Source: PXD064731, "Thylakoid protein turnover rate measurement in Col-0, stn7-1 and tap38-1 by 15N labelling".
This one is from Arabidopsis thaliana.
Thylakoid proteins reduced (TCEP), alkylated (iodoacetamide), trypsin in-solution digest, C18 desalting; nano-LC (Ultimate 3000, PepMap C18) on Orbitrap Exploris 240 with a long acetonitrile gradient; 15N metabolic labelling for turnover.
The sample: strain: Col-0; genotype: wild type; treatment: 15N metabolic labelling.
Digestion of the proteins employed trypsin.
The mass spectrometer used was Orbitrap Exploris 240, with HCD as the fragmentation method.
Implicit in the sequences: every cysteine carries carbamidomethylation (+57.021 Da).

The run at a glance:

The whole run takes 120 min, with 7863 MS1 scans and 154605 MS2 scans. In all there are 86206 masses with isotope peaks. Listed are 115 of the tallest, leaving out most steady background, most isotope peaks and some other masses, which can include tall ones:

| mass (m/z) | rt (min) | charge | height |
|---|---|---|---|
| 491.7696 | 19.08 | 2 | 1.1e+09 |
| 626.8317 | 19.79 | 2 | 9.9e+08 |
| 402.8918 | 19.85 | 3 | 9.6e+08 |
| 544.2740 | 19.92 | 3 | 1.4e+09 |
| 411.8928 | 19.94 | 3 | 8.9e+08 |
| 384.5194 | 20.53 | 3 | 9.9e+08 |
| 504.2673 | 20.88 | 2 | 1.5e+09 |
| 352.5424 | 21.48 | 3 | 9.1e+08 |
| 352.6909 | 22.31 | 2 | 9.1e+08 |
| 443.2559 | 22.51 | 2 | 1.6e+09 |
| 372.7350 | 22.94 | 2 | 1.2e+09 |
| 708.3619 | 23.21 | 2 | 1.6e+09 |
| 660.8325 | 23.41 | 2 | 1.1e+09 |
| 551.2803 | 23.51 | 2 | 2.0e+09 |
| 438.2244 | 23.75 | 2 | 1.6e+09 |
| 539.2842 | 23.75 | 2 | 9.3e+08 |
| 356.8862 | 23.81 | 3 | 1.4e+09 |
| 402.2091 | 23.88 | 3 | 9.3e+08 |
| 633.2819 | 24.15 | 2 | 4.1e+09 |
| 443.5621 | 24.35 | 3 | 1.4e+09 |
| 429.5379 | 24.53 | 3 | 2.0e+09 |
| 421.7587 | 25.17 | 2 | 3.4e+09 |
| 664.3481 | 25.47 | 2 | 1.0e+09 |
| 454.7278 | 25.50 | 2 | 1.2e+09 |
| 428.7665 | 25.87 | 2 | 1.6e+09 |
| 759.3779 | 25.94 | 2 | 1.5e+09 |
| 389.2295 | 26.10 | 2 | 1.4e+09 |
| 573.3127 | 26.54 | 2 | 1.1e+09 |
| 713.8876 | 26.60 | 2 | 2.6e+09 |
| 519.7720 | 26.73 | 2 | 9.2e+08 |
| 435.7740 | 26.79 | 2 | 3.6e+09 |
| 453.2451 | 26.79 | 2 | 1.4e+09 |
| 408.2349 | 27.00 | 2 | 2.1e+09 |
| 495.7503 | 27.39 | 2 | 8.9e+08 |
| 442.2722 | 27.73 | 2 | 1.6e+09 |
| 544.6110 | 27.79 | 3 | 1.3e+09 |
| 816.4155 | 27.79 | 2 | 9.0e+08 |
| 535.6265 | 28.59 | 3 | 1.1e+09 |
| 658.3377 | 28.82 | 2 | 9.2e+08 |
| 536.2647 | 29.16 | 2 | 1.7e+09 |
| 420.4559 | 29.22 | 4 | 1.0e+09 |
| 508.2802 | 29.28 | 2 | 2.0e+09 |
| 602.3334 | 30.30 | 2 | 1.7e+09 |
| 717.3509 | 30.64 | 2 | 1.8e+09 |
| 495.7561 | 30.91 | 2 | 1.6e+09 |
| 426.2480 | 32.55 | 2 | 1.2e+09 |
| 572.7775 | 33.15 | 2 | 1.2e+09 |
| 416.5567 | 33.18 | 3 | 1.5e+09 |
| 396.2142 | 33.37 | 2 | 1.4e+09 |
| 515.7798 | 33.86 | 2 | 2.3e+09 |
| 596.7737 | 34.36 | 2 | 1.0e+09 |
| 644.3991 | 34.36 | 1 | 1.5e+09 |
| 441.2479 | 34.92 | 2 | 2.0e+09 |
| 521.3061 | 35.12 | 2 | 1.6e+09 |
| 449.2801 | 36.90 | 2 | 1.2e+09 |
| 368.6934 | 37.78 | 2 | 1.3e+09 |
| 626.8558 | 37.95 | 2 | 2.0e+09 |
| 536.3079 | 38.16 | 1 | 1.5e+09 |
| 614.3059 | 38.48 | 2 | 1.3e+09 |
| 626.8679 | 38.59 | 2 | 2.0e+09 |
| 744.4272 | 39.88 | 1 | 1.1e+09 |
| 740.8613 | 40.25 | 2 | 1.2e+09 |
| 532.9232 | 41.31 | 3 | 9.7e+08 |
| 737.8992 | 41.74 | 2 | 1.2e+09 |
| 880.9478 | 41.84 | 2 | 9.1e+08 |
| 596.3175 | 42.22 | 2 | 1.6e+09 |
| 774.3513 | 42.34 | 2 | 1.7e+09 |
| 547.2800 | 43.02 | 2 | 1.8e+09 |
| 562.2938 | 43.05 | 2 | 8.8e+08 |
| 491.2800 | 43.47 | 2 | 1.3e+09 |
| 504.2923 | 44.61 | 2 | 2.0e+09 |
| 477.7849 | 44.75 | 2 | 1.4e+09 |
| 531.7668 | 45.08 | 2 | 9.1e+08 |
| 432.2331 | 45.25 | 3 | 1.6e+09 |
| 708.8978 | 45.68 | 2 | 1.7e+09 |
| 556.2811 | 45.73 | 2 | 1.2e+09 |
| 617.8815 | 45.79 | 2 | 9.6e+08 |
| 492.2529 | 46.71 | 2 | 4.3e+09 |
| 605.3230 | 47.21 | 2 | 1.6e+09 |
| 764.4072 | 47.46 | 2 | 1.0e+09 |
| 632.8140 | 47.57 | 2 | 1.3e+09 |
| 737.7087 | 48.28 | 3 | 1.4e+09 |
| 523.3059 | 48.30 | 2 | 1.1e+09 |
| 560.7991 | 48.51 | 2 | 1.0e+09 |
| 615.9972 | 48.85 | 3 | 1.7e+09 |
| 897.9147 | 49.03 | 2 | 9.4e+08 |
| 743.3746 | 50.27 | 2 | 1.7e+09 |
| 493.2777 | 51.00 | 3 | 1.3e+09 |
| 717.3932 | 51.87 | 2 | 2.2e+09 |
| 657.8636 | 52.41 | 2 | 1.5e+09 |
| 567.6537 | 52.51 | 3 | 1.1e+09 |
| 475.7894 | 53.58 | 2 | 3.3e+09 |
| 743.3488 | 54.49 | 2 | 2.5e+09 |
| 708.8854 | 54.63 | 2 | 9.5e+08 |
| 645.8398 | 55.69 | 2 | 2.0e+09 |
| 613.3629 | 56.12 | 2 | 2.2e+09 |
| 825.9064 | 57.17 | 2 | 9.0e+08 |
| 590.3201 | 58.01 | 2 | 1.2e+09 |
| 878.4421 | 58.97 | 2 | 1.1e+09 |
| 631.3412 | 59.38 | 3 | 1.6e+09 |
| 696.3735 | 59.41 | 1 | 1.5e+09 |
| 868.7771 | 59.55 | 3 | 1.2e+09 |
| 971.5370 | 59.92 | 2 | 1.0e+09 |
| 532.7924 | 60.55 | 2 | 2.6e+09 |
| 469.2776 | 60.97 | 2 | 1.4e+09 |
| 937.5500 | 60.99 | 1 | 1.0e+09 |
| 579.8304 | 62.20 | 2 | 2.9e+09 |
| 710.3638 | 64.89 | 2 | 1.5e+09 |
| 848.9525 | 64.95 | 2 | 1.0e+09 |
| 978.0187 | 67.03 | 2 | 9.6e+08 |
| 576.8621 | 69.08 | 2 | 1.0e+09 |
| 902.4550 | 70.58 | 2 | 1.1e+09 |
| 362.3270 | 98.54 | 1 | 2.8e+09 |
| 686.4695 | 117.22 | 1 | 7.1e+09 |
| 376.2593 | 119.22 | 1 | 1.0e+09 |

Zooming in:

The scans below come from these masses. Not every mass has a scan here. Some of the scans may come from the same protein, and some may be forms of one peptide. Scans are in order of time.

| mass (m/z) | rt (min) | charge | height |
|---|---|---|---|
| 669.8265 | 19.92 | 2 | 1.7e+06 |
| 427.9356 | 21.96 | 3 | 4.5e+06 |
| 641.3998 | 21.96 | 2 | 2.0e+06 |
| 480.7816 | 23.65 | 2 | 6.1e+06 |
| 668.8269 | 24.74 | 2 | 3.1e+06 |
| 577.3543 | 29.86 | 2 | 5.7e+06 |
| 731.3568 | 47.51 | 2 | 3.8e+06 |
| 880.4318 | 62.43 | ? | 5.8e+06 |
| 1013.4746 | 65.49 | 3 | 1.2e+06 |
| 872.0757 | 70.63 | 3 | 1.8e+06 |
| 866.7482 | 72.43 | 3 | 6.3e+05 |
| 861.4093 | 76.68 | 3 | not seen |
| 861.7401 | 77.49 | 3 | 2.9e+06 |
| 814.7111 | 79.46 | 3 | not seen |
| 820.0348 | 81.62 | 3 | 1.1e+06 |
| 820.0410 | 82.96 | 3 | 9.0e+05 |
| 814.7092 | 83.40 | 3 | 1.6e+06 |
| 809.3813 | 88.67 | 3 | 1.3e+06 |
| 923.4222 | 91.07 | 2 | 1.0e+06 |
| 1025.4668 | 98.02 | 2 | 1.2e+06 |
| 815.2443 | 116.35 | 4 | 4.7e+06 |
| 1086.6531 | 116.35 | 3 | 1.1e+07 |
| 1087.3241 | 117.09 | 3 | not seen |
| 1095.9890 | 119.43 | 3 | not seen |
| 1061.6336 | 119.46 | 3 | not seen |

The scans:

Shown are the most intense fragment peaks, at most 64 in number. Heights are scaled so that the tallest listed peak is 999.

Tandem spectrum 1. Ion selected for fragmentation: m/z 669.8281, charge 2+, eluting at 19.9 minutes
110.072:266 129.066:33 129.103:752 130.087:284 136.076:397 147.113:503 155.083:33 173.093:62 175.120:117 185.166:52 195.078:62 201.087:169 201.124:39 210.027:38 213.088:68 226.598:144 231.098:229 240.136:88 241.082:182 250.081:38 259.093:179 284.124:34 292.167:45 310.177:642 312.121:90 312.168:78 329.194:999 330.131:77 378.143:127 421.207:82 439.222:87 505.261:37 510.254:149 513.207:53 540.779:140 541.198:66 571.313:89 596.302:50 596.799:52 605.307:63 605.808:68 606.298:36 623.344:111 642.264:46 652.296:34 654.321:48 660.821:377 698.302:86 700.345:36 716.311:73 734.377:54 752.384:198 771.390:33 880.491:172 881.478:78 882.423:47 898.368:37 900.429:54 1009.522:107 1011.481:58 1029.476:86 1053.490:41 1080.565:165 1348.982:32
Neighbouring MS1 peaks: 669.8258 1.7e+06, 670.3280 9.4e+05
Fragment assignments: 147.113 -> y(1), 310.177 -> y(2), 439.222 -> y(3), 510.254 -> y(4), 623.344 -> y(5), 312.168 -> y(5)^2+, 752.384 -> y(6), 880.491 -> y(7), 1009.522 -> y(8), 505.261 -> y(8)^2+, 1080.565 -> y(9), 540.779 -> y(9)^2+, 605.307 -> y(10)^2+, 259.093 -> b(2), 330.131 -> b(3), 716.311 -> b(6), 900.429 -> b(8), 1029.476 -> b(9), 129.103 -> y(1)-H2O, 130.087 -> y(1)-NH3, 292.167 -> y(2)-H2O, 421.207 -> y(3)-H2O, 734.377 -> y(6)-H2O, 596.302 -> y(10)-H2O^2+, 596.799 -> y(10)-NH3^2+, 241.082 -> b(2)-H2O, 312.121 -> b(3)-H2O, 698.302 -> b(6)-H2O, 882.423 -> b(8)-H2O, 1011.481 -> b(9)-H2O, 231.098 -> a(2), 660.821 -> prec-H2O^2+, 173.093 -> internal-EA-CO, 201.087 -> internal-EA, 136.076 -> imm Y, 605.808 -> y(10)^2+ iso1
Peptide: EEAEKEIAEYK
Estimated confidence: 99%
From: V-type proton ATPase subunit G1 (VHA-G1, O82628)

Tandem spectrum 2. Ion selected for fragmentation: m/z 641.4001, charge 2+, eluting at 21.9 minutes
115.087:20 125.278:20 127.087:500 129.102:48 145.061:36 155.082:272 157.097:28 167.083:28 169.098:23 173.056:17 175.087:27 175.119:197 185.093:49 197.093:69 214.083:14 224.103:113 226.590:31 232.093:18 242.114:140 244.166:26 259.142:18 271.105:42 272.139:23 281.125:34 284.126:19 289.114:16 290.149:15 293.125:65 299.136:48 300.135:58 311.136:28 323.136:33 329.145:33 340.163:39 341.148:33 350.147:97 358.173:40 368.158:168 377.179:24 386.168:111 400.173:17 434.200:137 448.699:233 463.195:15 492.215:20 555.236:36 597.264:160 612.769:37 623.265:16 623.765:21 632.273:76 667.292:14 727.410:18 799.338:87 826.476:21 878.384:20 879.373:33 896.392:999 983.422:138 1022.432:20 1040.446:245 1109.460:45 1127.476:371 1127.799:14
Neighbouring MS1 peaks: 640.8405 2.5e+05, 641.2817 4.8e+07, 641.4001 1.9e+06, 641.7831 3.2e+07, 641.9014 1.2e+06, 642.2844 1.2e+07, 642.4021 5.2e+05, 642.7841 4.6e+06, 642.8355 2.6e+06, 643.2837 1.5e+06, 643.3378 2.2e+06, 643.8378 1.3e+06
Fragment assignments: 244.166 -> y(2), 727.410 -> y(8), 826.476 -> y(9), 129.102 -> y(1)-H2O
Peptide: KTLIVAAAAAQPK
Estimated confidence: 90%
From: Chlorophyll a-b binding protein, chloroplastic (AN1_LOCUS1714, A0A654EA44)

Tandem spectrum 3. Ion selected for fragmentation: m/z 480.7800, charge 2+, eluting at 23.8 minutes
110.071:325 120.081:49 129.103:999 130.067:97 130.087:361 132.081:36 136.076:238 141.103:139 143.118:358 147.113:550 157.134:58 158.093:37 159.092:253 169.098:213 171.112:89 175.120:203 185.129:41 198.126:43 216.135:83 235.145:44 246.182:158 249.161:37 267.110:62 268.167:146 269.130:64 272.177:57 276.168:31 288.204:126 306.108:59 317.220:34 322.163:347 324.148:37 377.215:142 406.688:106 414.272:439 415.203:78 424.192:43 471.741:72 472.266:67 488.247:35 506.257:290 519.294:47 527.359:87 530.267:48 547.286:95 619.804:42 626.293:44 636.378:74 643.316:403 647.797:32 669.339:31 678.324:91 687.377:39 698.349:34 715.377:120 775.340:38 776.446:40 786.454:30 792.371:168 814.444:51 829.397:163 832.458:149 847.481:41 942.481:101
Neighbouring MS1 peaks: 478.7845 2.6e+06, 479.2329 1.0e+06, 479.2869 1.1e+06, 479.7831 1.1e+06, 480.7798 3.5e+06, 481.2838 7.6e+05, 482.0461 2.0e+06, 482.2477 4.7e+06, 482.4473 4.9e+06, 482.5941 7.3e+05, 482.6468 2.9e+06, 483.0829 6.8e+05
Fragment assignments: 147.113 -> y(1), 246.182 -> y(2), 317.220 -> y(3), 414.272 -> y(4), 527.359 -> y(5), 832.458 -> y(7), 216.135 -> b(2), 547.286 -> b(4), 715.377 -> b(6), 814.444 -> b(7), 129.103 -> y(1)-H2O, 130.087 -> y(1)-NH3, 198.126 -> b(2)-H2O, 530.267 -> b(4)-NH3, 698.349 -> b(6)-NH3, 519.294 -> a(4), 786.454 -> a(7), 472.266 -> prec-NH3^2+, 268.167 -> internal-PAV, 159.092 -> imm W
Peptide: KSW(diox)IPAVK
Estimated confidence: 90%
From: Chlorophyll a-b binding protein, chloroplastic (AN1_LOCUS1714, A0A654EA44)

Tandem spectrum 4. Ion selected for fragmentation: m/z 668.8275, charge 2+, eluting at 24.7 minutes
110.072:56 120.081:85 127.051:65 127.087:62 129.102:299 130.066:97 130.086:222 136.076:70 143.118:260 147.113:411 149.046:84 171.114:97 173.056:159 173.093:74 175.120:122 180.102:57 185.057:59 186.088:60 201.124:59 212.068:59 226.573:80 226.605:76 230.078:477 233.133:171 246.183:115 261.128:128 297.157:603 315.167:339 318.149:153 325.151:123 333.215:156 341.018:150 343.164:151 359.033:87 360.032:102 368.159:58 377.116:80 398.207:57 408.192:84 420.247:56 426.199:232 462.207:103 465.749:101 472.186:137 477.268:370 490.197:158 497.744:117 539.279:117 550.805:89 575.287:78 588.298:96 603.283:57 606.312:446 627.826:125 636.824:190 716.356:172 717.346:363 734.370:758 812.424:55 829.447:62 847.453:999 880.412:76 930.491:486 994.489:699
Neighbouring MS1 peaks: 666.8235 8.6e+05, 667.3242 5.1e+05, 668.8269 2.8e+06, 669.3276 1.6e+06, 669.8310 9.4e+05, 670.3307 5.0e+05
Fragment assignments: none made
Peptide: no peptide assigned

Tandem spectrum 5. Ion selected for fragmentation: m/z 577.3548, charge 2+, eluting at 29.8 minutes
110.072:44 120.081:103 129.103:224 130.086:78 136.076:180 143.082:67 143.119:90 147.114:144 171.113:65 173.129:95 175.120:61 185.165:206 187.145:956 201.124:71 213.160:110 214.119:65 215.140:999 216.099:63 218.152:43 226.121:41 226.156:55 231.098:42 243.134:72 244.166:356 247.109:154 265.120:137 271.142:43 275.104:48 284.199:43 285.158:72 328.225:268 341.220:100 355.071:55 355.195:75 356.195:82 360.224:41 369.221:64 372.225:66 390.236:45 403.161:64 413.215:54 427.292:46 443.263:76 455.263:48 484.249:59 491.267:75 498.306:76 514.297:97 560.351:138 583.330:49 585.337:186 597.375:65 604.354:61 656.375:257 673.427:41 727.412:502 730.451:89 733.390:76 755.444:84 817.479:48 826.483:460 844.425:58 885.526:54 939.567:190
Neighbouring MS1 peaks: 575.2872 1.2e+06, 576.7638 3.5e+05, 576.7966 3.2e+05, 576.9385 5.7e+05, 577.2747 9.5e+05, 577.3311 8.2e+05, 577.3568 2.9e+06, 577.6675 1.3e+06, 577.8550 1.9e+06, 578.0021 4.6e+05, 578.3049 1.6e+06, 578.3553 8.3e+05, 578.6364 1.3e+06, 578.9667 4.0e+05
Relative to scan 2, this peptide measures about 128.09 Da lighter. Shared peaks include scan 2's y(2), y(8) and y(9).
Fragment assignments: 147.114 -> y(1), 244.166 -> y(2), 372.225 -> y(3), 443.263 -> y(4), 514.297 -> y(5), 585.337 -> y(6), 656.375 -> y(7), 727.412 -> y(8), 826.483 -> y(9), 939.567 -> y(10), 215.140 -> b(2), 328.225 -> b(3), 427.292 -> b(4), 129.103 -> y(1)-H2O, 130.086 -> y(1)-NH3, 226.156 -> y(2)-H2O, 355.195 -> y(3)-NH3, 187.145 -> a(2), 143.082 -> internal-AA, 143.119 -> internal-VA-CO, 171.113 -> internal-VA, 185.165 -> internal-IV-CO, 213.160 -> internal-IV, 214.119 -> internal-AAA, 226.121 -> internal-QP, 271.142 -> internal-AAQ, 284.199 -> internal-IVA, 285.158 -> internal-AAAA
Peptide: TLIVAAAAAQPK
Estimated confidence: 99%
From: Chlorophyll a-b binding protein, chloroplastic (AN1_LOCUS1714, A0A654EA44)

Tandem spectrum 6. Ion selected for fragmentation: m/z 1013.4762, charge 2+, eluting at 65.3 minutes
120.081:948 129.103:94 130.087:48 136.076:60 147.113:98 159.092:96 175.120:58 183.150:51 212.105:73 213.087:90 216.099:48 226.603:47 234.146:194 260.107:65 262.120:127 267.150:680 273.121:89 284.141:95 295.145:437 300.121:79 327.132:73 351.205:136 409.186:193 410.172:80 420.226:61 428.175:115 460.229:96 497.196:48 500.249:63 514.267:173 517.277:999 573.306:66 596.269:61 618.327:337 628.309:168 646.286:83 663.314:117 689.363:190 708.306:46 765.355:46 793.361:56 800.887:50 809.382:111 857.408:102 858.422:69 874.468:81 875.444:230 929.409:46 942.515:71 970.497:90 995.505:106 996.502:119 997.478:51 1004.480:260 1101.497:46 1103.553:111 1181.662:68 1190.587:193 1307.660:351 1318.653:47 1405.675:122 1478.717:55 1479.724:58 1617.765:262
Fragment assignments: 147.113 -> y(1), 234.146 -> y(2), 420.226 -> y(3), 517.277 -> y(4), 618.327 -> y(5), 689.363 -> y(6), 875.444 -> y(7), 1004.480 -> y(8), 1103.553 -> y(9), 1190.587 -> y(10), 1318.653 -> y(11), 1405.675 -> y(12), 1617.765 -> y(14), 809.382 -> y(14)^2+, 295.145 -> b(2), 409.186 -> b(3), 708.306 -> b(6), 129.103 -> y(1)-H2O, 130.087 -> y(1)-NH3, 500.249 -> y(4)-NH3, 858.422 -> y(7)-NH3, 857.408 -> y(15)-H2O^2+, 267.150 -> a(2), 212.105 -> internal-NP, 213.087 -> internal-PD, 216.099 -> internal-SQ, 262.120 -> internal-FN, 284.141 -> internal-PW, 300.121 -> internal-PDS, 327.132 -> internal-NPD, 120.081 -> imm F, 159.092 -> imm W
Peptide: FFNPDSQSVEWATPWSK
Estimated confidence: 99%
From: Chlorophyll a-b binding protein, chloroplastic (AN1_LOCUS1714, A0A654EA44)

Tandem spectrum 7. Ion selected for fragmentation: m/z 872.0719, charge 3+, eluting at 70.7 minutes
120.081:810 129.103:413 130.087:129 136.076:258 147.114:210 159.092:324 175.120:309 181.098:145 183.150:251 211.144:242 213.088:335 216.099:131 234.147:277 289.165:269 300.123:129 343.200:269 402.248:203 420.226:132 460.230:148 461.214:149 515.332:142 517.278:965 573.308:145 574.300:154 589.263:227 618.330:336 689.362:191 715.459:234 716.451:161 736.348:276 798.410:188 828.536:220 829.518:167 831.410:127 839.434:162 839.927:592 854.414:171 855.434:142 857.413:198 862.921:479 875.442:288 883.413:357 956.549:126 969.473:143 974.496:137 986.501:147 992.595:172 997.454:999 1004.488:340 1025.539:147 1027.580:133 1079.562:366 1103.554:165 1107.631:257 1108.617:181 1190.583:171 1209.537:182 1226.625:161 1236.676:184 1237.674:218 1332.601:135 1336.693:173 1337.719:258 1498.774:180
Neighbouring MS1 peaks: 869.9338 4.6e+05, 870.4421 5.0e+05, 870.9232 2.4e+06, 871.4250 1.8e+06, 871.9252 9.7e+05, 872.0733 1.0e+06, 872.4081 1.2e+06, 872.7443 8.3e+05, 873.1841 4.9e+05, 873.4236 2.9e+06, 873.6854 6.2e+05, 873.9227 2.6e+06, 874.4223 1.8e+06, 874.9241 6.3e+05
Against scan 6, this peptide measures about 588.26 Da heavier. Shared peaks include scan 6's y(3), y(4), y(5), y(6), y(7), y(8), y(9) and y(10). Moved by the same mass: that scan's b(2) to 883.413 (b(6) here), b(3) to 997.454 (b(7) here).
Fragment assignments: 147.114 -> y(1), 234.147 -> y(2), 420.226 -> y(3), 517.278 -> y(4), 618.330 -> y(5), 689.362 -> y(6), 875.442 -> y(7), 1004.488 -> y(8), 1103.554 -> y(9), 1190.583 -> y(10), 736.348 -> b(5), 883.413 -> b(6), 997.454 -> b(7), 1209.537 -> b(9), 129.103 -> y(1)-H2O, 130.087 -> y(1)-NH3, 213.088 -> internal-PD, 216.099 -> internal-SQ, 300.123 -> internal-PDS, 120.081 -> imm F, 159.092 -> imm W
Peptide: RW(diox)VDFFNPDSQSVEWATPWSK
Estimated confidence: 80%
From: Chlorophyll a-b binding protein, chloroplastic (AN1_LOCUS1714, A0A654EA44), if the peptide is right

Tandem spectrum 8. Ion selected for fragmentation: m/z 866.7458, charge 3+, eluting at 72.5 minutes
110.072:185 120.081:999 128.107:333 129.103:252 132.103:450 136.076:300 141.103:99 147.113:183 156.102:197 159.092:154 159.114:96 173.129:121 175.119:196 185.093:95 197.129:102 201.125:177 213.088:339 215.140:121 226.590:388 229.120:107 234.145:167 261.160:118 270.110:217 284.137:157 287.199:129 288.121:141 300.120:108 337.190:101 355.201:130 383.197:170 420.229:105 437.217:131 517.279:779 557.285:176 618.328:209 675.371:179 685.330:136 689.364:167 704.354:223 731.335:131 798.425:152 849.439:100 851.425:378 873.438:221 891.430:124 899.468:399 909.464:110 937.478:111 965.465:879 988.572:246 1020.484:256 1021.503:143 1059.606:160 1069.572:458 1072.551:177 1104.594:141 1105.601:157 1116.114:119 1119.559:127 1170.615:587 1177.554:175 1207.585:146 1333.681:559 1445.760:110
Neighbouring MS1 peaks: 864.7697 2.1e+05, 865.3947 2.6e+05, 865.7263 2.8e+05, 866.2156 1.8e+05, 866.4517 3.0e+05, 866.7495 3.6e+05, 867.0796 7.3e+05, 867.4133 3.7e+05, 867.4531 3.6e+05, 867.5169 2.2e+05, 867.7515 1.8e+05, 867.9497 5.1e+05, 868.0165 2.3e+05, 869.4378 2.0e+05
Against scan 6, the neutral mass is about 572.28 Da heavier. Recurring here: that scan's y(1), y(2), y(3), y(4), y(5) and y(6).
Fragment assignments: 147.113 -> y(1), 234.145 -> y(2), 420.229 -> y(3), 517.279 -> y(4), 618.328 -> y(5), 689.364 -> y(6), 891.430 -> y(7), 1020.484 -> y(8), 1119.559 -> y(9), 557.285 -> b(4), 704.354 -> b(5), 851.425 -> b(6), 965.465 -> b(7), 1177.554 -> b(9), 129.103 -> y(1)-H2O, 873.438 -> y(7)-H2O, 437.217 -> y(7)-H2O^2+, 731.335 -> b(12)-H2O^2+, 937.478 -> a(7), 300.120 -> internal-PDS, 120.081 -> imm F, 159.092 -> imm W
Peptide: RWVDFFNPDSQSVEW(ox)ATPWSK
Estimated confidence: 90%
From: Chlorophyll a-b binding protein, chloroplastic (AN1_LOCUS1714, A0A654EA44)

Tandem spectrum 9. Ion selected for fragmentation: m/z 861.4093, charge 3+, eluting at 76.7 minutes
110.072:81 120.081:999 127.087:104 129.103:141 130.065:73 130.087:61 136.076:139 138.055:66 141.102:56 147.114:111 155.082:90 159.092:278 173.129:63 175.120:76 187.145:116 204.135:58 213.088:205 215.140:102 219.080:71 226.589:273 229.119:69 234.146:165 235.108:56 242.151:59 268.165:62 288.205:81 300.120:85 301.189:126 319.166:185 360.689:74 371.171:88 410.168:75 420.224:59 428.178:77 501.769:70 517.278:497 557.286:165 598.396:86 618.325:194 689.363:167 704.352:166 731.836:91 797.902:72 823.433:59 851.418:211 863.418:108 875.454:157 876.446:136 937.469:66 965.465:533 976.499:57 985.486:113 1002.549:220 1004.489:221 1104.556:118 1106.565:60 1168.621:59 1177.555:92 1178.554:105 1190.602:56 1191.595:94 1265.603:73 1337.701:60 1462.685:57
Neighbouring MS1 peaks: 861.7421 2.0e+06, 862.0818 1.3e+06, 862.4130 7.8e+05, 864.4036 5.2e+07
Against scan 8, the neutral mass is about 16.01 Da lighter. Shared peaks include scan 8's b(7), b(9), y(1), y(2), y(3), y(4), y(5) and y(6). Shifted by that mass: that scan's y(8) to 1004.489.
Fragment assignments: 147.114 -> y(1), 234.146 -> y(2), 420.224 -> y(3), 517.278 -> y(4), 618.325 -> y(5), 689.363 -> y(6), 875.454 -> y(7), 1004.489 -> y(8), 1190.602 -> y(10), 557.286 -> b(4), 704.352 -> b(5), 851.418 -> b(6), 965.465 -> b(7), 1177.555 -> b(9), 129.103 -> y(1)-H2O, 130.087 -> y(1)-NH3, 731.836 -> b(12)-NH3^2+, 823.433 -> a(6), 937.469 -> a(7), 213.088 -> internal-PD, 229.119 -> internal-VE, 300.120 -> internal-PDS, 371.171 -> internal-PWS, 428.178 -> internal-PDSQ, 120.081 -> imm F, 159.092 -> imm W, 1178.554 -> b(9) iso1
Peptide: RWVDFFNPDSQSVEWATPWSK
Estimated confidence: 99%
From: Chlorophyll a-b binding protein, chloroplastic (AN1_LOCUS1714, A0A654EA44)

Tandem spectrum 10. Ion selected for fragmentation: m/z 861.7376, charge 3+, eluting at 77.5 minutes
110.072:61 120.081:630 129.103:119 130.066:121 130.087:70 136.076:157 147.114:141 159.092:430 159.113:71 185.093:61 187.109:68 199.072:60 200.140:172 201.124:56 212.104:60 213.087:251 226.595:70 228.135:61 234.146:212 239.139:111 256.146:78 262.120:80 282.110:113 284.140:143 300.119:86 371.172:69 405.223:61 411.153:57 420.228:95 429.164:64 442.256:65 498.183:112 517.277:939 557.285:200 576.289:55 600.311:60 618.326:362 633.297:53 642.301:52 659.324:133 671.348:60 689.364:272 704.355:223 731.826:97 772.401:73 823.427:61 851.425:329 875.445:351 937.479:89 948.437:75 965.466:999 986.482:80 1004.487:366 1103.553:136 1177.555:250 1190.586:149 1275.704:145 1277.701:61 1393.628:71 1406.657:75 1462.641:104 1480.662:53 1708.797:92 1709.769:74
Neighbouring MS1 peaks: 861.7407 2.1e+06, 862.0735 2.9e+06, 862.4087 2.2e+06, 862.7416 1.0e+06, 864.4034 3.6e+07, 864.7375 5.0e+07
Relative to scan 9, the neutral mass is about 0.98 Da heavier. Recurring here: that scan's y(2), y(3), y(4), y(5), y(6), y(7), y(8) and y(10).
Fragment assignments: 147.114 -> y(1), 234.146 -> y(2), 420.228 -> y(3), 517.277 -> y(4), 618.326 -> y(5), 689.364 -> y(6), 875.445 -> y(7), 1004.487 -> y(8), 1103.553 -> y(9), 1190.586 -> y(10), 1406.657 -> y(12), 442.256 -> b(3), 557.285 -> b(4), 704.355 -> b(5), 851.425 -> b(6), 965.466 -> b(7), 1177.555 -> b(9), 1393.628 -> b(11), 1480.662 -> b(12), 129.103 -> y(1)-H2O, 130.087 -> y(1)-NH3, 600.311 -> y(5)-H2O, 671.348 -> y(6)-H2O, 986.482 -> y(8)-H2O, 948.437 -> b(7)-NH3, 1462.641 -> b(12)-H2O, 731.826 -> b(12)-H2O^2+, 823.427 -> a(6), 159.113 -> internal-SV-CO, 185.093 -> internal-PD-CO, 187.109 -> internal-SV, 212.104 -> internal-NP, 213.087 -> internal-PD, 256.146 -> internal-PW-CO, 262.120 -> internal-FN, 282.110 -> internal-PDS-H2O, 284.140 -> internal-PW, 300.119 -> internal-PDS, 371.172 -> internal-PWS, 429.164 -> internal-PDSQ(deam), 120.081 -> imm F, 159.092 -> imm W
Peptide: RWVDFFNPDSQ(deam)SVEWATPWSK
Estimated confidence: 95%
From: Chlorophyll a-b binding protein, chloroplastic (AN1_LOCUS1714, A0A654EA44)

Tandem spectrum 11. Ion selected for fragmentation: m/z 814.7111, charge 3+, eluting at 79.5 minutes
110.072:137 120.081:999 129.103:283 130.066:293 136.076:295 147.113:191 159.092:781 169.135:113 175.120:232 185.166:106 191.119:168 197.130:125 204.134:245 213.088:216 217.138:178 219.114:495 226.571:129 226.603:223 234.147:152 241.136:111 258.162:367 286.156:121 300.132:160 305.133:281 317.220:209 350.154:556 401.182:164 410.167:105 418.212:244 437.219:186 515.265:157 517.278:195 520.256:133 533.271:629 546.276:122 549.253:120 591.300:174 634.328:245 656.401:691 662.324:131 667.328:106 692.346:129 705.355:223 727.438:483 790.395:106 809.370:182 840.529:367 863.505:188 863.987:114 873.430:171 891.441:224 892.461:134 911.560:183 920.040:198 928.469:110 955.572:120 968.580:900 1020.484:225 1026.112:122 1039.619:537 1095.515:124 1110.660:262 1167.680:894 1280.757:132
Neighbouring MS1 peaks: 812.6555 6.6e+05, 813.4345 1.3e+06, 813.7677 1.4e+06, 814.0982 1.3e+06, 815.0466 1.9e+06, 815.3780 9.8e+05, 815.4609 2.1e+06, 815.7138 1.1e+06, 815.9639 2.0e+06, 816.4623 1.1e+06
Against scan 8, the neutral mass is about 156.10 Da lighter. Shared peaks include scan 8's y(1), y(2), y(7) and y(8). Moved by the same mass: that scan's b(4) to 401.182 (b(3) here), b(7) to 809.370 (b(6) here), y(6) to 533.271 (y(4) here).
Fragment assignments: 147.113 -> y(1), 234.147 -> y(2), 533.271 -> y(4), 634.328 -> y(5), 705.355 -> y(6), 891.441 -> y(7), 1020.484 -> y(8), 286.156 -> b(2), 401.182 -> b(3), 809.370 -> b(6), 129.103 -> y(1)-H2O, 418.212 -> y(3)-H2O, 515.265 -> y(4)-H2O, 873.430 -> y(7)-H2O, 437.219 -> y(7)-H2O^2+, 258.162 -> a(2), 120.081 -> imm F, 159.092 -> imm W
Peptide: WVDFFNPDSQSVEWATPW(ox)SK
Estimated confidence: 70%
From: Chlorophyll a-b binding protein, chloroplastic (AN1_LOCUS1714, A0A654EA44), if the peptide is right

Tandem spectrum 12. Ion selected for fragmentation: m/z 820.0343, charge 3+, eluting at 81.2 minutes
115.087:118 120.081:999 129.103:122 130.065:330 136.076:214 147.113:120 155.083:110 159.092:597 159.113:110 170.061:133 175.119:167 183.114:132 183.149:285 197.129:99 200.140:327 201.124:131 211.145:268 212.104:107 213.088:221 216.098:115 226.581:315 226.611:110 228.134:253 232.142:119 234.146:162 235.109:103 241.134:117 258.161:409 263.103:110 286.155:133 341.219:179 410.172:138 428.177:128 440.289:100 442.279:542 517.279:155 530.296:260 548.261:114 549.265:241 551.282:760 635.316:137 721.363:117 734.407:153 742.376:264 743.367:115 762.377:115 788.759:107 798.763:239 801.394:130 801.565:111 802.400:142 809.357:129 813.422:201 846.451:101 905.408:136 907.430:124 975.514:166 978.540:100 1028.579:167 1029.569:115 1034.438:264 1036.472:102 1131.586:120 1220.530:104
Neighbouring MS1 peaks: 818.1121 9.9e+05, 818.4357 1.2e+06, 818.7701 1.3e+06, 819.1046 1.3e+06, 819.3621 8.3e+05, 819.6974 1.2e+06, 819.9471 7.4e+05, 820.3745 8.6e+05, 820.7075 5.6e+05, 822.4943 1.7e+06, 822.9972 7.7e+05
Fragment assignments: 147.113 -> y(1), 234.146 -> y(2), 226.611 -> y(3)^2+, 549.265 -> y(4), 721.363 -> y(6), 907.430 -> y(7), 1036.472 -> y(8), 286.155 -> b(2), 548.261 -> b(4), 809.357 -> b(6), 129.103 -> y(1)-H2O, 258.161 -> a(2), 410.172 -> internal-DFF, 428.177 -> internal-PDSQ, 120.081 -> imm F, 159.092 -> imm W
Peptide: WVDFFNPDSQSVEWATPW(diox)SK
Estimated confidence: 65%
From: Chlorophyll a-b binding protein, chloroplastic (AN1_LOCUS1714, A0A654EA44), if the peptide is right

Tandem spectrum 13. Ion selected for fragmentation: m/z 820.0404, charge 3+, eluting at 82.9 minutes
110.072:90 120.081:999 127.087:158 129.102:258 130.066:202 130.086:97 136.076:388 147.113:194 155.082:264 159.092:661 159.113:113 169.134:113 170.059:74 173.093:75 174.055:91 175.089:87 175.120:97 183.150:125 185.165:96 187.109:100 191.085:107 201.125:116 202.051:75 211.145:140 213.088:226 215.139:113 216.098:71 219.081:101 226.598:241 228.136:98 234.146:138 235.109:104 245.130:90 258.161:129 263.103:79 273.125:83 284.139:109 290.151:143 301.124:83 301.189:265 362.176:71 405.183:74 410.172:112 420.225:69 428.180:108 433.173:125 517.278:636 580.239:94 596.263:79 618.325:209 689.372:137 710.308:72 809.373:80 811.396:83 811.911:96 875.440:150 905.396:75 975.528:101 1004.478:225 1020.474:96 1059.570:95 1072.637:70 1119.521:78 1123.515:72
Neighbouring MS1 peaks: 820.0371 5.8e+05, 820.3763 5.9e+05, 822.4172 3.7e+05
Compared with scan 9, this peptide measures about 124.11 Da lighter. Recurring here: that scan's y(1), y(2), y(3), y(4), y(5), y(7) and y(8). Moved by the same mass: that scan's b(4) to 433.173 (b(3) here), b(5) to 580.239 (b(4) here).
Fragment assignments: 147.113 -> y(1), 234.146 -> y(2), 420.225 -> y(3), 517.278 -> y(4), 618.325 -> y(5), 875.440 -> y(7), 1004.478 -> y(8), 809.373 -> y(14)^2+, 433.173 -> b(3), 580.239 -> b(4), 129.102 -> y(1)-H2O, 130.086 -> y(1)-NH3, 191.085 -> a(1), 290.151 -> a(2), 405.183 -> a(3), 155.082 -> internal-AT-H2O, 159.113 -> internal-SV-CO, 173.093 -> internal-AT, 187.109 -> internal-SV, 213.088 -> internal-PD, 216.098 -> internal-SQ, 235.109 -> internal-DF-CO, 263.103 -> internal-DF, 284.139 -> internal-PW, 410.172 -> internal-DFF, 428.180 -> internal-PDSQ, 120.081 -> imm F, 159.092 -> imm W
Peptide: W(diox)VDFFNPDSQSVEWATPWSK
Estimated confidence: 90%
From: Chlorophyll a-b binding protein, chloroplastic (AN1_LOCUS1714, A0A654EA44)

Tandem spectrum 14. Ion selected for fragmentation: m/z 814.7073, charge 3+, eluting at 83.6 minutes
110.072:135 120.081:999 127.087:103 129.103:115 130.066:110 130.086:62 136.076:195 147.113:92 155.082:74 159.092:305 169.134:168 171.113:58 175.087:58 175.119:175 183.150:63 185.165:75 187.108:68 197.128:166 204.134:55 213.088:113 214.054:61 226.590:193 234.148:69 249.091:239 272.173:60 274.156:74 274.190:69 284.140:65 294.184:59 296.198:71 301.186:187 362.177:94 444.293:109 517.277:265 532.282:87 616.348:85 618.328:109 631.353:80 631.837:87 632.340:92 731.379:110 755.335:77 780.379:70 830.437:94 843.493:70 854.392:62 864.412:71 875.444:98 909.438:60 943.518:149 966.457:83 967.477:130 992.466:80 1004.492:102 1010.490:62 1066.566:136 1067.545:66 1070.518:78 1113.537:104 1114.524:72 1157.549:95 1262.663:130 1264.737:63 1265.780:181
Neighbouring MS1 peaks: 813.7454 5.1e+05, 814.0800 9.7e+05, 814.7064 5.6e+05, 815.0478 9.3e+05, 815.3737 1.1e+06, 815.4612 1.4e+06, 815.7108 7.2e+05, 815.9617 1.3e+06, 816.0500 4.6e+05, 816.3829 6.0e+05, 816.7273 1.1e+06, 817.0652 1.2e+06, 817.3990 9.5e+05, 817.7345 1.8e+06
Fragment assignments: 147.113 -> y(1), 234.148 -> y(2), 517.277 -> y(4), 618.328 -> y(5), 875.444 -> y(7), 1004.492 -> y(8), 129.103 -> y(1)-H2O, 130.086 -> y(1)-NH3, 284.140 -> b(2)-H2O, 175.087 -> a(1), 274.156 -> a(2), 120.081 -> imm F, 159.092 -> imm W
Peptide: W(ox)VDFFNPDSQSVEWATPWSK
Estimated confidence: 35%
From: Chlorophyll a-b binding protein, chloroplastic (AN1_LOCUS1714, A0A654EA44), if the peptide is right

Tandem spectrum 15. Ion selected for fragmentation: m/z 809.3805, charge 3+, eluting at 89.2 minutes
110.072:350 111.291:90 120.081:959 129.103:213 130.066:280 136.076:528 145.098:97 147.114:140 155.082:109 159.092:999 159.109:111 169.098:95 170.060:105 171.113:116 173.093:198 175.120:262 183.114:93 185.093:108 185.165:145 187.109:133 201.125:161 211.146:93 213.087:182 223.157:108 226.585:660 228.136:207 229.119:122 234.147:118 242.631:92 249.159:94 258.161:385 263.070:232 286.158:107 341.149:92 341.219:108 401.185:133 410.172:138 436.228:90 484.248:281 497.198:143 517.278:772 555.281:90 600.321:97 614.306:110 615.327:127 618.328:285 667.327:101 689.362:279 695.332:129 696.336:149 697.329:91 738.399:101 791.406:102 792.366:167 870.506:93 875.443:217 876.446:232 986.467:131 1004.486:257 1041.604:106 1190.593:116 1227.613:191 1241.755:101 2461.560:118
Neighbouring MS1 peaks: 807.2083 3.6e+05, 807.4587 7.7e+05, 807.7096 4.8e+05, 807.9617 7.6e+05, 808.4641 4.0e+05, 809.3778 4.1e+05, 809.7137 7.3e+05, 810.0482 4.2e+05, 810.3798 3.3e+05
Against scan 13, the neutral mass is about 31.98 Da lighter. Shared peaks include that scan's y(1), y(2), y(4), y(5), y(7) and y(8). Moved by the same mass: scan 13's b(3) to 401.185.
Fragment assignments: 147.114 -> y(1), 234.147 -> y(2), 517.278 -> y(4), 618.328 -> y(5), 689.362 -> y(6), 875.443 -> y(7), 1004.486 -> y(8), 1190.593 -> y(10), 286.158 -> b(2), 401.185 -> b(3), 695.332 -> b(5), 129.103 -> y(1)-H2O, 600.321 -> y(5)-H2O, 986.467 -> y(8)-H2O, 258.161 -> a(2), 667.327 -> a(5), 410.172 -> internal-DFF, 120.081 -> imm F, 159.092 -> imm W, 876.446 -> y(7) iso1
Peptide: WVDFFNPDSQSVEWATPWSK
Estimated confidence: 99%
From: Chlorophyll a-b binding protein, chloroplastic (AN1_LOCUS1714, A0A654EA44)

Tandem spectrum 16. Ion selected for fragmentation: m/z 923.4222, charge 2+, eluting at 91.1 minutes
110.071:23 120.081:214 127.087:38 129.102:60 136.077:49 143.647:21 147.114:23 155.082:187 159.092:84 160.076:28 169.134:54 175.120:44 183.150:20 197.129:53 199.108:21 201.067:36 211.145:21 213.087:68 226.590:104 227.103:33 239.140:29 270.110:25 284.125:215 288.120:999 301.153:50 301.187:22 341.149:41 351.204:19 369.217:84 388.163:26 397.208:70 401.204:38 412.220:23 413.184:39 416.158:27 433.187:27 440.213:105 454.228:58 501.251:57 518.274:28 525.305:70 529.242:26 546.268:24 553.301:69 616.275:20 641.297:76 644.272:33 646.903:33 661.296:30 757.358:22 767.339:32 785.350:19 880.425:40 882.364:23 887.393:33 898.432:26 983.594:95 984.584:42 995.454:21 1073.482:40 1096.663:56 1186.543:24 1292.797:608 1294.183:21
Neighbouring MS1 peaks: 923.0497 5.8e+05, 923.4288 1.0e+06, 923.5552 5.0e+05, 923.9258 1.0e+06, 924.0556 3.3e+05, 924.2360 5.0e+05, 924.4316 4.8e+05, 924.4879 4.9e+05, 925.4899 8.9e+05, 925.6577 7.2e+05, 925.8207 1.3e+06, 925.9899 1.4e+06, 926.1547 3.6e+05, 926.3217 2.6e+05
Fragment assignments: 288.120 -> y(3), 401.204 -> y(4), 433.187 -> b(5), 546.268 -> b(6), 661.296 -> b(7), 887.393 -> b(9), 1073.482 -> b(10), 270.110 -> y(3)-H2O, 416.158 -> b(5)-NH3, 529.242 -> b(6)-NH3, 644.272 -> b(7)-NH3, 518.274 -> a(6), 413.184 -> internal-PEW, 641.297 -> internal-PEWLD, 120.081 -> imm F, 159.092 -> imm W
Peptide: GGGNFLDPEWLDGSLPGD
Estimated confidence: 90%
From: Chlorophyll a-b binding protein, chloroplastic (AN1_LOCUS1714, A0A654EA44)

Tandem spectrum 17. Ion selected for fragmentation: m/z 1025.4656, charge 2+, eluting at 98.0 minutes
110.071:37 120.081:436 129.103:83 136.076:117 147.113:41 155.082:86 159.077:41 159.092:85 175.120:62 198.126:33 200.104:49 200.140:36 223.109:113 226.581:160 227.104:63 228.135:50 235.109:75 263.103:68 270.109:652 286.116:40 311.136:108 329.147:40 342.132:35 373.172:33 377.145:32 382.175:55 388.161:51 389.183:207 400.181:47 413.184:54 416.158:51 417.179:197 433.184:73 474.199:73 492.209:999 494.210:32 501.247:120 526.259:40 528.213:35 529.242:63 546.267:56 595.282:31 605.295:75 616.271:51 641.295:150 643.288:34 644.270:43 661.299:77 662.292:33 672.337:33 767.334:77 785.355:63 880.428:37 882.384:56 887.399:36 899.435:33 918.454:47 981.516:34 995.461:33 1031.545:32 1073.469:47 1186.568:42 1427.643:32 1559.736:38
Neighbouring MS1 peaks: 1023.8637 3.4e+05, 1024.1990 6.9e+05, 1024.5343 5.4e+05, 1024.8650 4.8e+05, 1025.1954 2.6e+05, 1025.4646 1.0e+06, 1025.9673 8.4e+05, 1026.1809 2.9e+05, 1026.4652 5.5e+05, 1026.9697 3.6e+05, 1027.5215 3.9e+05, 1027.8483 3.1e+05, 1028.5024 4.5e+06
Compared with scan 16, this peptide measures about 204.09 Da heavier. Shared peaks include that scan's b(5), b(6), b(7), b(9) and b(10). Moved by the same mass: scan 16's y(3) to 492.209 (y(5) here), y(4) to 605.295 (y(6) here).
Fragment assignments: 223.109 -> y(2), 492.209 -> y(5), 605.295 -> y(6), 286.116 -> b(4), 433.184 -> b(5), 546.267 -> b(6), 661.299 -> b(7), 887.399 -> b(9), 1073.469 -> b(10), 1186.568 -> b(11), 377.145 -> y(4)-H2O, 474.199 -> y(5)-H2O, 416.158 -> b(5)-NH3, 529.242 -> b(6)-NH3, 643.288 -> b(7)-H2O, 644.270 -> b(7)-NH3, 1427.643 -> b(14)-H2O, 155.082 -> internal-PG, 227.104 -> internal-PE, 235.109 -> internal-DF-CO, 263.103 -> internal-DF, 270.109 -> internal-PGD, 342.132 -> internal-DPE, 373.172 -> internal-LDGS, 413.184 -> internal-PEW, 417.179 -> internal-PGDF, 528.213 -> internal-DPEW, 641.295 -> internal-PEWLD, 120.081 -> imm F, 159.092 -> imm W
Peptide: GGGNFLDPEWLDGSLPGDFG
Estimated confidence: 99%
From: Chlorophyll a-b binding protein, chloroplastic (AN1_LOCUS1714, A0A654EA44)

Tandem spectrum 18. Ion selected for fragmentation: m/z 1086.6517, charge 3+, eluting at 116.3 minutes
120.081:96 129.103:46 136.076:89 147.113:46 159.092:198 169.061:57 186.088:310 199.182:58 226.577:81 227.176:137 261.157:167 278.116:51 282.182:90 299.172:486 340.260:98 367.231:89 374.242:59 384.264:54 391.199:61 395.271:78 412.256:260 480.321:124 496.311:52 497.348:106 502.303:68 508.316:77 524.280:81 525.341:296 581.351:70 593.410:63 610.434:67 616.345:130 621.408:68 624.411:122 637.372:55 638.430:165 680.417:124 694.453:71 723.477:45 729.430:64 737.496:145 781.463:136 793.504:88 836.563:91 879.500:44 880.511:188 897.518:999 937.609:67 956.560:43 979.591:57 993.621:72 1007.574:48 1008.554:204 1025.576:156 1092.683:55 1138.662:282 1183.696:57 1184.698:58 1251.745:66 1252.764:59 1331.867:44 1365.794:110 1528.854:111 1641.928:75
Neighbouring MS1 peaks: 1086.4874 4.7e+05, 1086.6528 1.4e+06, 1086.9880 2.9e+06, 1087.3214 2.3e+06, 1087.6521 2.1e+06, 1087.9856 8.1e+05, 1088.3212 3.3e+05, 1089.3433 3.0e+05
Fragment assignments: 147.113 -> y(1), 261.157 -> y(2), 374.242 -> y(3), 502.303 -> y(4), 616.345 -> y(5), 729.430 -> y(6), 897.518 -> y(8), 1025.576 -> y(9), 1138.662 -> y(10), 1251.745 -> y(11), 1365.794 -> y(12), 1528.854 -> y(13), 1641.928 -> y(14), 186.088 -> b(2), 299.172 -> b(3), 412.256 -> b(4), 525.341 -> b(5), 638.430 -> b(6), 737.496 -> b(7), 836.563 -> b(8), 937.609 -> b(9), 1331.867 -> b(13), 129.103 -> y(1)-H2O, 1008.554 -> y(9)-NH3, 169.061 -> b(2)-NH3, 508.316 -> b(5)-NH3, 384.264 -> a(4), 497.348 -> a(5), 610.434 -> a(6), 199.182 -> internal-LL-CO, 227.176 -> internal-LL, 278.116 -> internal-YN, 282.182 -> internal-PAL, 340.260 -> internal-LLL, 391.199 -> internal-LYN, 637.372 -> internal-PALNQI, 680.417 -> internal-PALLWV, 136.076 -> imm Y, 159.092 -> imm W
Peptide: GQLLLIVVTPALLWVLYNILQPALNQINK
Estimated confidence: 99%
From: Photosystem II reaction center proteins PsbY, chloroplastic (PSBY, O49347)

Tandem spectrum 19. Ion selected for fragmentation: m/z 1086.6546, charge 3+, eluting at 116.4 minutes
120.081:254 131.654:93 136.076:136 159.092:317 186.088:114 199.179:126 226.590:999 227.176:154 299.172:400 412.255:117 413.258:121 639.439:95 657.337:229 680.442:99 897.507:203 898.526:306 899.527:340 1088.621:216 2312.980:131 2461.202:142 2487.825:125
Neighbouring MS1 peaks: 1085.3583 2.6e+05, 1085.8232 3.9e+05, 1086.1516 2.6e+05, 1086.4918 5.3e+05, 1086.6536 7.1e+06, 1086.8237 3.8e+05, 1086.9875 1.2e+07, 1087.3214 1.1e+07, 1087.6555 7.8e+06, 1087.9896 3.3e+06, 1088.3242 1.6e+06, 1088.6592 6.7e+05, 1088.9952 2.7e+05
Same precursor as scan 18 and at about the same time. Recurring here: that scan's b(2), b(3), b(4) and y(8).
Fragment assignments: 897.507 -> y(8), 186.088 -> b(2), 299.172 -> b(3), 412.255 -> b(4), 413.258 -> internal-LLW, 136.076 -> imm Y, 159.092 -> imm W
Peptide: GQLLLIVVTPALLWVLYNILQPALNQINK
Estimated confidence: 60%
From: Photosystem II reaction center proteins PsbY, chloroplastic (PSBY, O49347), if the peptide is right

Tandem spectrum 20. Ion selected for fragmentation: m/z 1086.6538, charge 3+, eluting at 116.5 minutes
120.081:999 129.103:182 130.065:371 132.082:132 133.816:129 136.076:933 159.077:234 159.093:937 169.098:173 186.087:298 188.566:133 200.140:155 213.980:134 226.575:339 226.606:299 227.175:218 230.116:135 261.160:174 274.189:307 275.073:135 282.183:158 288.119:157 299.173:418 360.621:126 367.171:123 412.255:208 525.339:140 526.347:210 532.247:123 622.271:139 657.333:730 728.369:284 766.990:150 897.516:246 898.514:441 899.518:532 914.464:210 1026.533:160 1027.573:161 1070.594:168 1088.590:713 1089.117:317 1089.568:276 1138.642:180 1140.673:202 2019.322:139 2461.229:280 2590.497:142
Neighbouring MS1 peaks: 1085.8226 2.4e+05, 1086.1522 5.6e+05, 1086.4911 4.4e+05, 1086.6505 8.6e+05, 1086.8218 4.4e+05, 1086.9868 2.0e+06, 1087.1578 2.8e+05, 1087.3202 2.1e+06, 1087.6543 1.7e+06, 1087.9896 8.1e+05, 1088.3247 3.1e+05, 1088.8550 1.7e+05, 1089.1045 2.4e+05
Same precursor as scan 18 and at about the same time. The peaks in common include that scan's b(2), b(3), b(4), b(5) and y(8).
Fragment assignments: 897.516 -> y(8), 186.087 -> b(2), 299.173 -> b(3), 412.255 -> b(4), 525.339 -> b(5), 129.103 -> y(1)-H2O, 282.183 -> internal-PAL, 136.076 -> imm Y, 159.093 -> imm W
Peptide: GQLLLIVVTPALLWVLYNILQPALNQINK
Estimated confidence: 85%
From: Photosystem II reaction center proteins PsbY, chloroplastic (PSBY, O49347)

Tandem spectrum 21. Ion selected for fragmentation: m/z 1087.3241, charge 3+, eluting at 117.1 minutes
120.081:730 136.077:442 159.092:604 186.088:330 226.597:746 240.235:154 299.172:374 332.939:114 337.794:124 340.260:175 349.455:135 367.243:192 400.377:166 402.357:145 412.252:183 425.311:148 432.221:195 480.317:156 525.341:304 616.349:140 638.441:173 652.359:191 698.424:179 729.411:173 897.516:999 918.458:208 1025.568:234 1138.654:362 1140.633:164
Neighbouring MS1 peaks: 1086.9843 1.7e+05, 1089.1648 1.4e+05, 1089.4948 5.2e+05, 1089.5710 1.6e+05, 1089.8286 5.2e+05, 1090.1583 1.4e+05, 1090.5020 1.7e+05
Fragment assignments: 616.349 -> y(5), 729.411 -> y(6), 897.516 -> y(8), 1025.568 -> y(9), 1138.654 -> y(10), 186.088 -> b(2), 299.172 -> b(3), 412.252 -> b(4), 525.341 -> b(5), 340.260 -> internal-LLL, 425.311 -> internal-LIVV, 136.077 -> imm Y, 159.092 -> imm W
Peptide: GQLLLIVVTPALLWVLYNILQPALNQINK as its M+2 isotope
Estimated confidence: 85%
Not ruled out: GQLLLIVVTPALLWVLYN(deam)ILQPALNQINK as its M+1 isotope - 5%
Either deamidation, or the instrument picked a heavier isotope.
From: Photosystem II reaction center proteins PsbY, chloroplastic (PSBY, O49347)

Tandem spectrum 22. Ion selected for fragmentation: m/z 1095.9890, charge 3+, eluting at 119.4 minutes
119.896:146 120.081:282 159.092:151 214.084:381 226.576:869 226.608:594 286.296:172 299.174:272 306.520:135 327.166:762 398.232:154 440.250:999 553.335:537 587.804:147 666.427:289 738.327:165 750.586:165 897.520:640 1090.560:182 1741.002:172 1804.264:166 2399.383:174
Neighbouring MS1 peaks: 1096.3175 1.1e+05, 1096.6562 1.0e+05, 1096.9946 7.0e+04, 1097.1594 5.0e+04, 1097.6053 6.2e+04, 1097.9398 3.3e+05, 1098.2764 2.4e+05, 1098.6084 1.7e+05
Fragment assignments: 897.520 -> y(8), 1741.002 -> y(15), 214.084 -> b(2), 327.166 -> b(3), 440.250 -> b(4), 553.335 -> b(5), 666.427 -> b(6), 299.174 -> a(3), 159.092 -> imm W
Peptide: (fo)-GQLLLIVVTPALLWVLYNILQPALNQINK
Estimated confidence: 40%
From: Photosystem II reaction center proteins PsbY, chloroplastic (PSBY, O49347), if the peptide is right

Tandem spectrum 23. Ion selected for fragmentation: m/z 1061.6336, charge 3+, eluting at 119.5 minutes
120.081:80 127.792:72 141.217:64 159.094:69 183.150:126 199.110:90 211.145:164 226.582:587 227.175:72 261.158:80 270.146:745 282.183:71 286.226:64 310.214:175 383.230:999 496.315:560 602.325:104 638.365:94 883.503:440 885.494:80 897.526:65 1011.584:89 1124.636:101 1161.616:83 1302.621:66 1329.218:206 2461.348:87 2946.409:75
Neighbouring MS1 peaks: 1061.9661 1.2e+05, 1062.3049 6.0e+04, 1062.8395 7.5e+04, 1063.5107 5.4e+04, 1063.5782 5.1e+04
Fragment assignments: 261.158 -> y(2), 602.325 -> y(5), 883.503 -> y(8), 1124.636 -> y(10), 199.110 -> b(2), 270.146 -> b(3), 383.230 -> b(4), 496.315 -> b(5), 183.150 -> internal-LP-CO, 211.145 -> internal-LP, 227.175 -> internal-LL, 282.183 -> internal-PAI, 310.214 -> internal-PIV, 638.365 -> internal-PAIAWV, 159.094 -> imm W
Peptide: (fo)-GLALLLPIVPAIAWVLYNILQPAINQVNK
Estimated confidence: 40%
From: Photosystem II reaction center proteins PsbY, chloroplastic (PSBY, O49347), if the peptide is right

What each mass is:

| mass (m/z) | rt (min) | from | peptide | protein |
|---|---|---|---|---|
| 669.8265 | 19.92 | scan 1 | EEAEKEIAEYK | VHA-G1 |
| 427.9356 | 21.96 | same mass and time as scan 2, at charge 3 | KTLIVAAAAAQPK | Chlorophyll a-b binding protein, chloroplastic (A0A654EA44) |
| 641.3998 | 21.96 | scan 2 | KTLIVAAAAAQPK | Chlorophyll a-b binding protein, chloroplastic (A0A654EA44) |
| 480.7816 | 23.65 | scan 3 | KSW(diox)IPAVK | Chlorophyll a-b binding protein, chloroplastic (A0A654EA44) |
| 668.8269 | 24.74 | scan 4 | unlabelled | - |
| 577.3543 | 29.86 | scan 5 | TLIVAAAAAQPK | Chlorophyll a-b binding protein, chloroplastic (A0A654EA44) |
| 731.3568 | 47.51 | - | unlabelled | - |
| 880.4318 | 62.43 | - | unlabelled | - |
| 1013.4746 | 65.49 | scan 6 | FFNPDSQSVEWATPWSK | Chlorophyll a-b binding protein, chloroplastic (A0A654EA44) |
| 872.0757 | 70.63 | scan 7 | RW(diox)VDFFNPDSQSVEWATPWSK (uncertain) | Chlorophyll a-b binding protein, chloroplastic (A0A654EA44), if the peptide is right |
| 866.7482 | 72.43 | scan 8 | RWVDFFNPDSQSVEW(ox)ATPWSK | Chlorophyll a-b binding protein, chloroplastic (A0A654EA44) |
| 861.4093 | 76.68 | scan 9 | RWVDFFNPDSQSVEWATPWSK | Chlorophyll a-b binding protein, chloroplastic (A0A654EA44) |
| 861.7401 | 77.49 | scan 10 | RWVDFFNPDSQ(deam)SVEWATPWSK | Chlorophyll a-b binding protein, chloroplastic (A0A654EA44) |
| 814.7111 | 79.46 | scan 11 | WVDFFNPDSQSVEWATPW(ox)SK (uncertain) | Chlorophyll a-b binding protein, chloroplastic (A0A654EA44), if the peptide is right |
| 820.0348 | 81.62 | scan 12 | WVDFFNPDSQSVEWATPW(diox)SK (uncertain) | Chlorophyll a-b binding protein, chloroplastic (A0A654EA44), if the peptide is right |
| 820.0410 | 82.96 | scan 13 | W(diox)VDFFNPDSQSVEWATPWSK | Chlorophyll a-b binding protein, chloroplastic (A0A654EA44) |
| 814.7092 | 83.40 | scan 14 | W(ox)VDFFNPDSQSVEWATPWSK (only a guess) | Chlorophyll a-b binding protein, chloroplastic (A0A654EA44), if the peptide is right |
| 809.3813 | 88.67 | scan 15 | WVDFFNPDSQSVEWATPWSK | Chlorophyll a-b binding protein, chloroplastic (A0A654EA44) |
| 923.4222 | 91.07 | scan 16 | GGGNFLDPEWLDGSLPGD | Chlorophyll a-b binding protein, chloroplastic (A0A654EA44) |
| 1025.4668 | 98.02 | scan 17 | GGGNFLDPEWLDGSLPGDFG | Chlorophyll a-b binding protein, chloroplastic (A0A654EA44) |
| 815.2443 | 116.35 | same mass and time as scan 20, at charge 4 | GQLLLIVVTPALLWVLYNILQPALNQINK | PSBY |
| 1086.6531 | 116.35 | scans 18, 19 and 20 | GQLLLIVVTPALLWVLYNILQPALNQINK | PSBY |
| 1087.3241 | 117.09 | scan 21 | GQLLLIVVTPALLWVLYNILQPALNQINK as its M+2 isotope | PSBY |
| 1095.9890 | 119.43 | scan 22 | (fo)-GQLLLIVVTPALLWVLYNILQPALNQINK (only a guess) | PSBY, if the peptide is right |
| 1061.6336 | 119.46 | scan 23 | (fo)-GLALLLPIVPAIAWVLYNILQPAINQVNK (only a guess) | PSBY, if the peptide is right |

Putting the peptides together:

- Scans 2, 3, 5, 6, 8, 9, 10, 13, 15, 16 and 17: 8 peptides of Chlorophyll a-b binding protein, chloroplastic (AN1_LOCUS1714, A0A654EA44). These scans cover residues 42-82 and 160-180 of its 258 residues. Scans 7, 11, 12 and 14 may belong here too.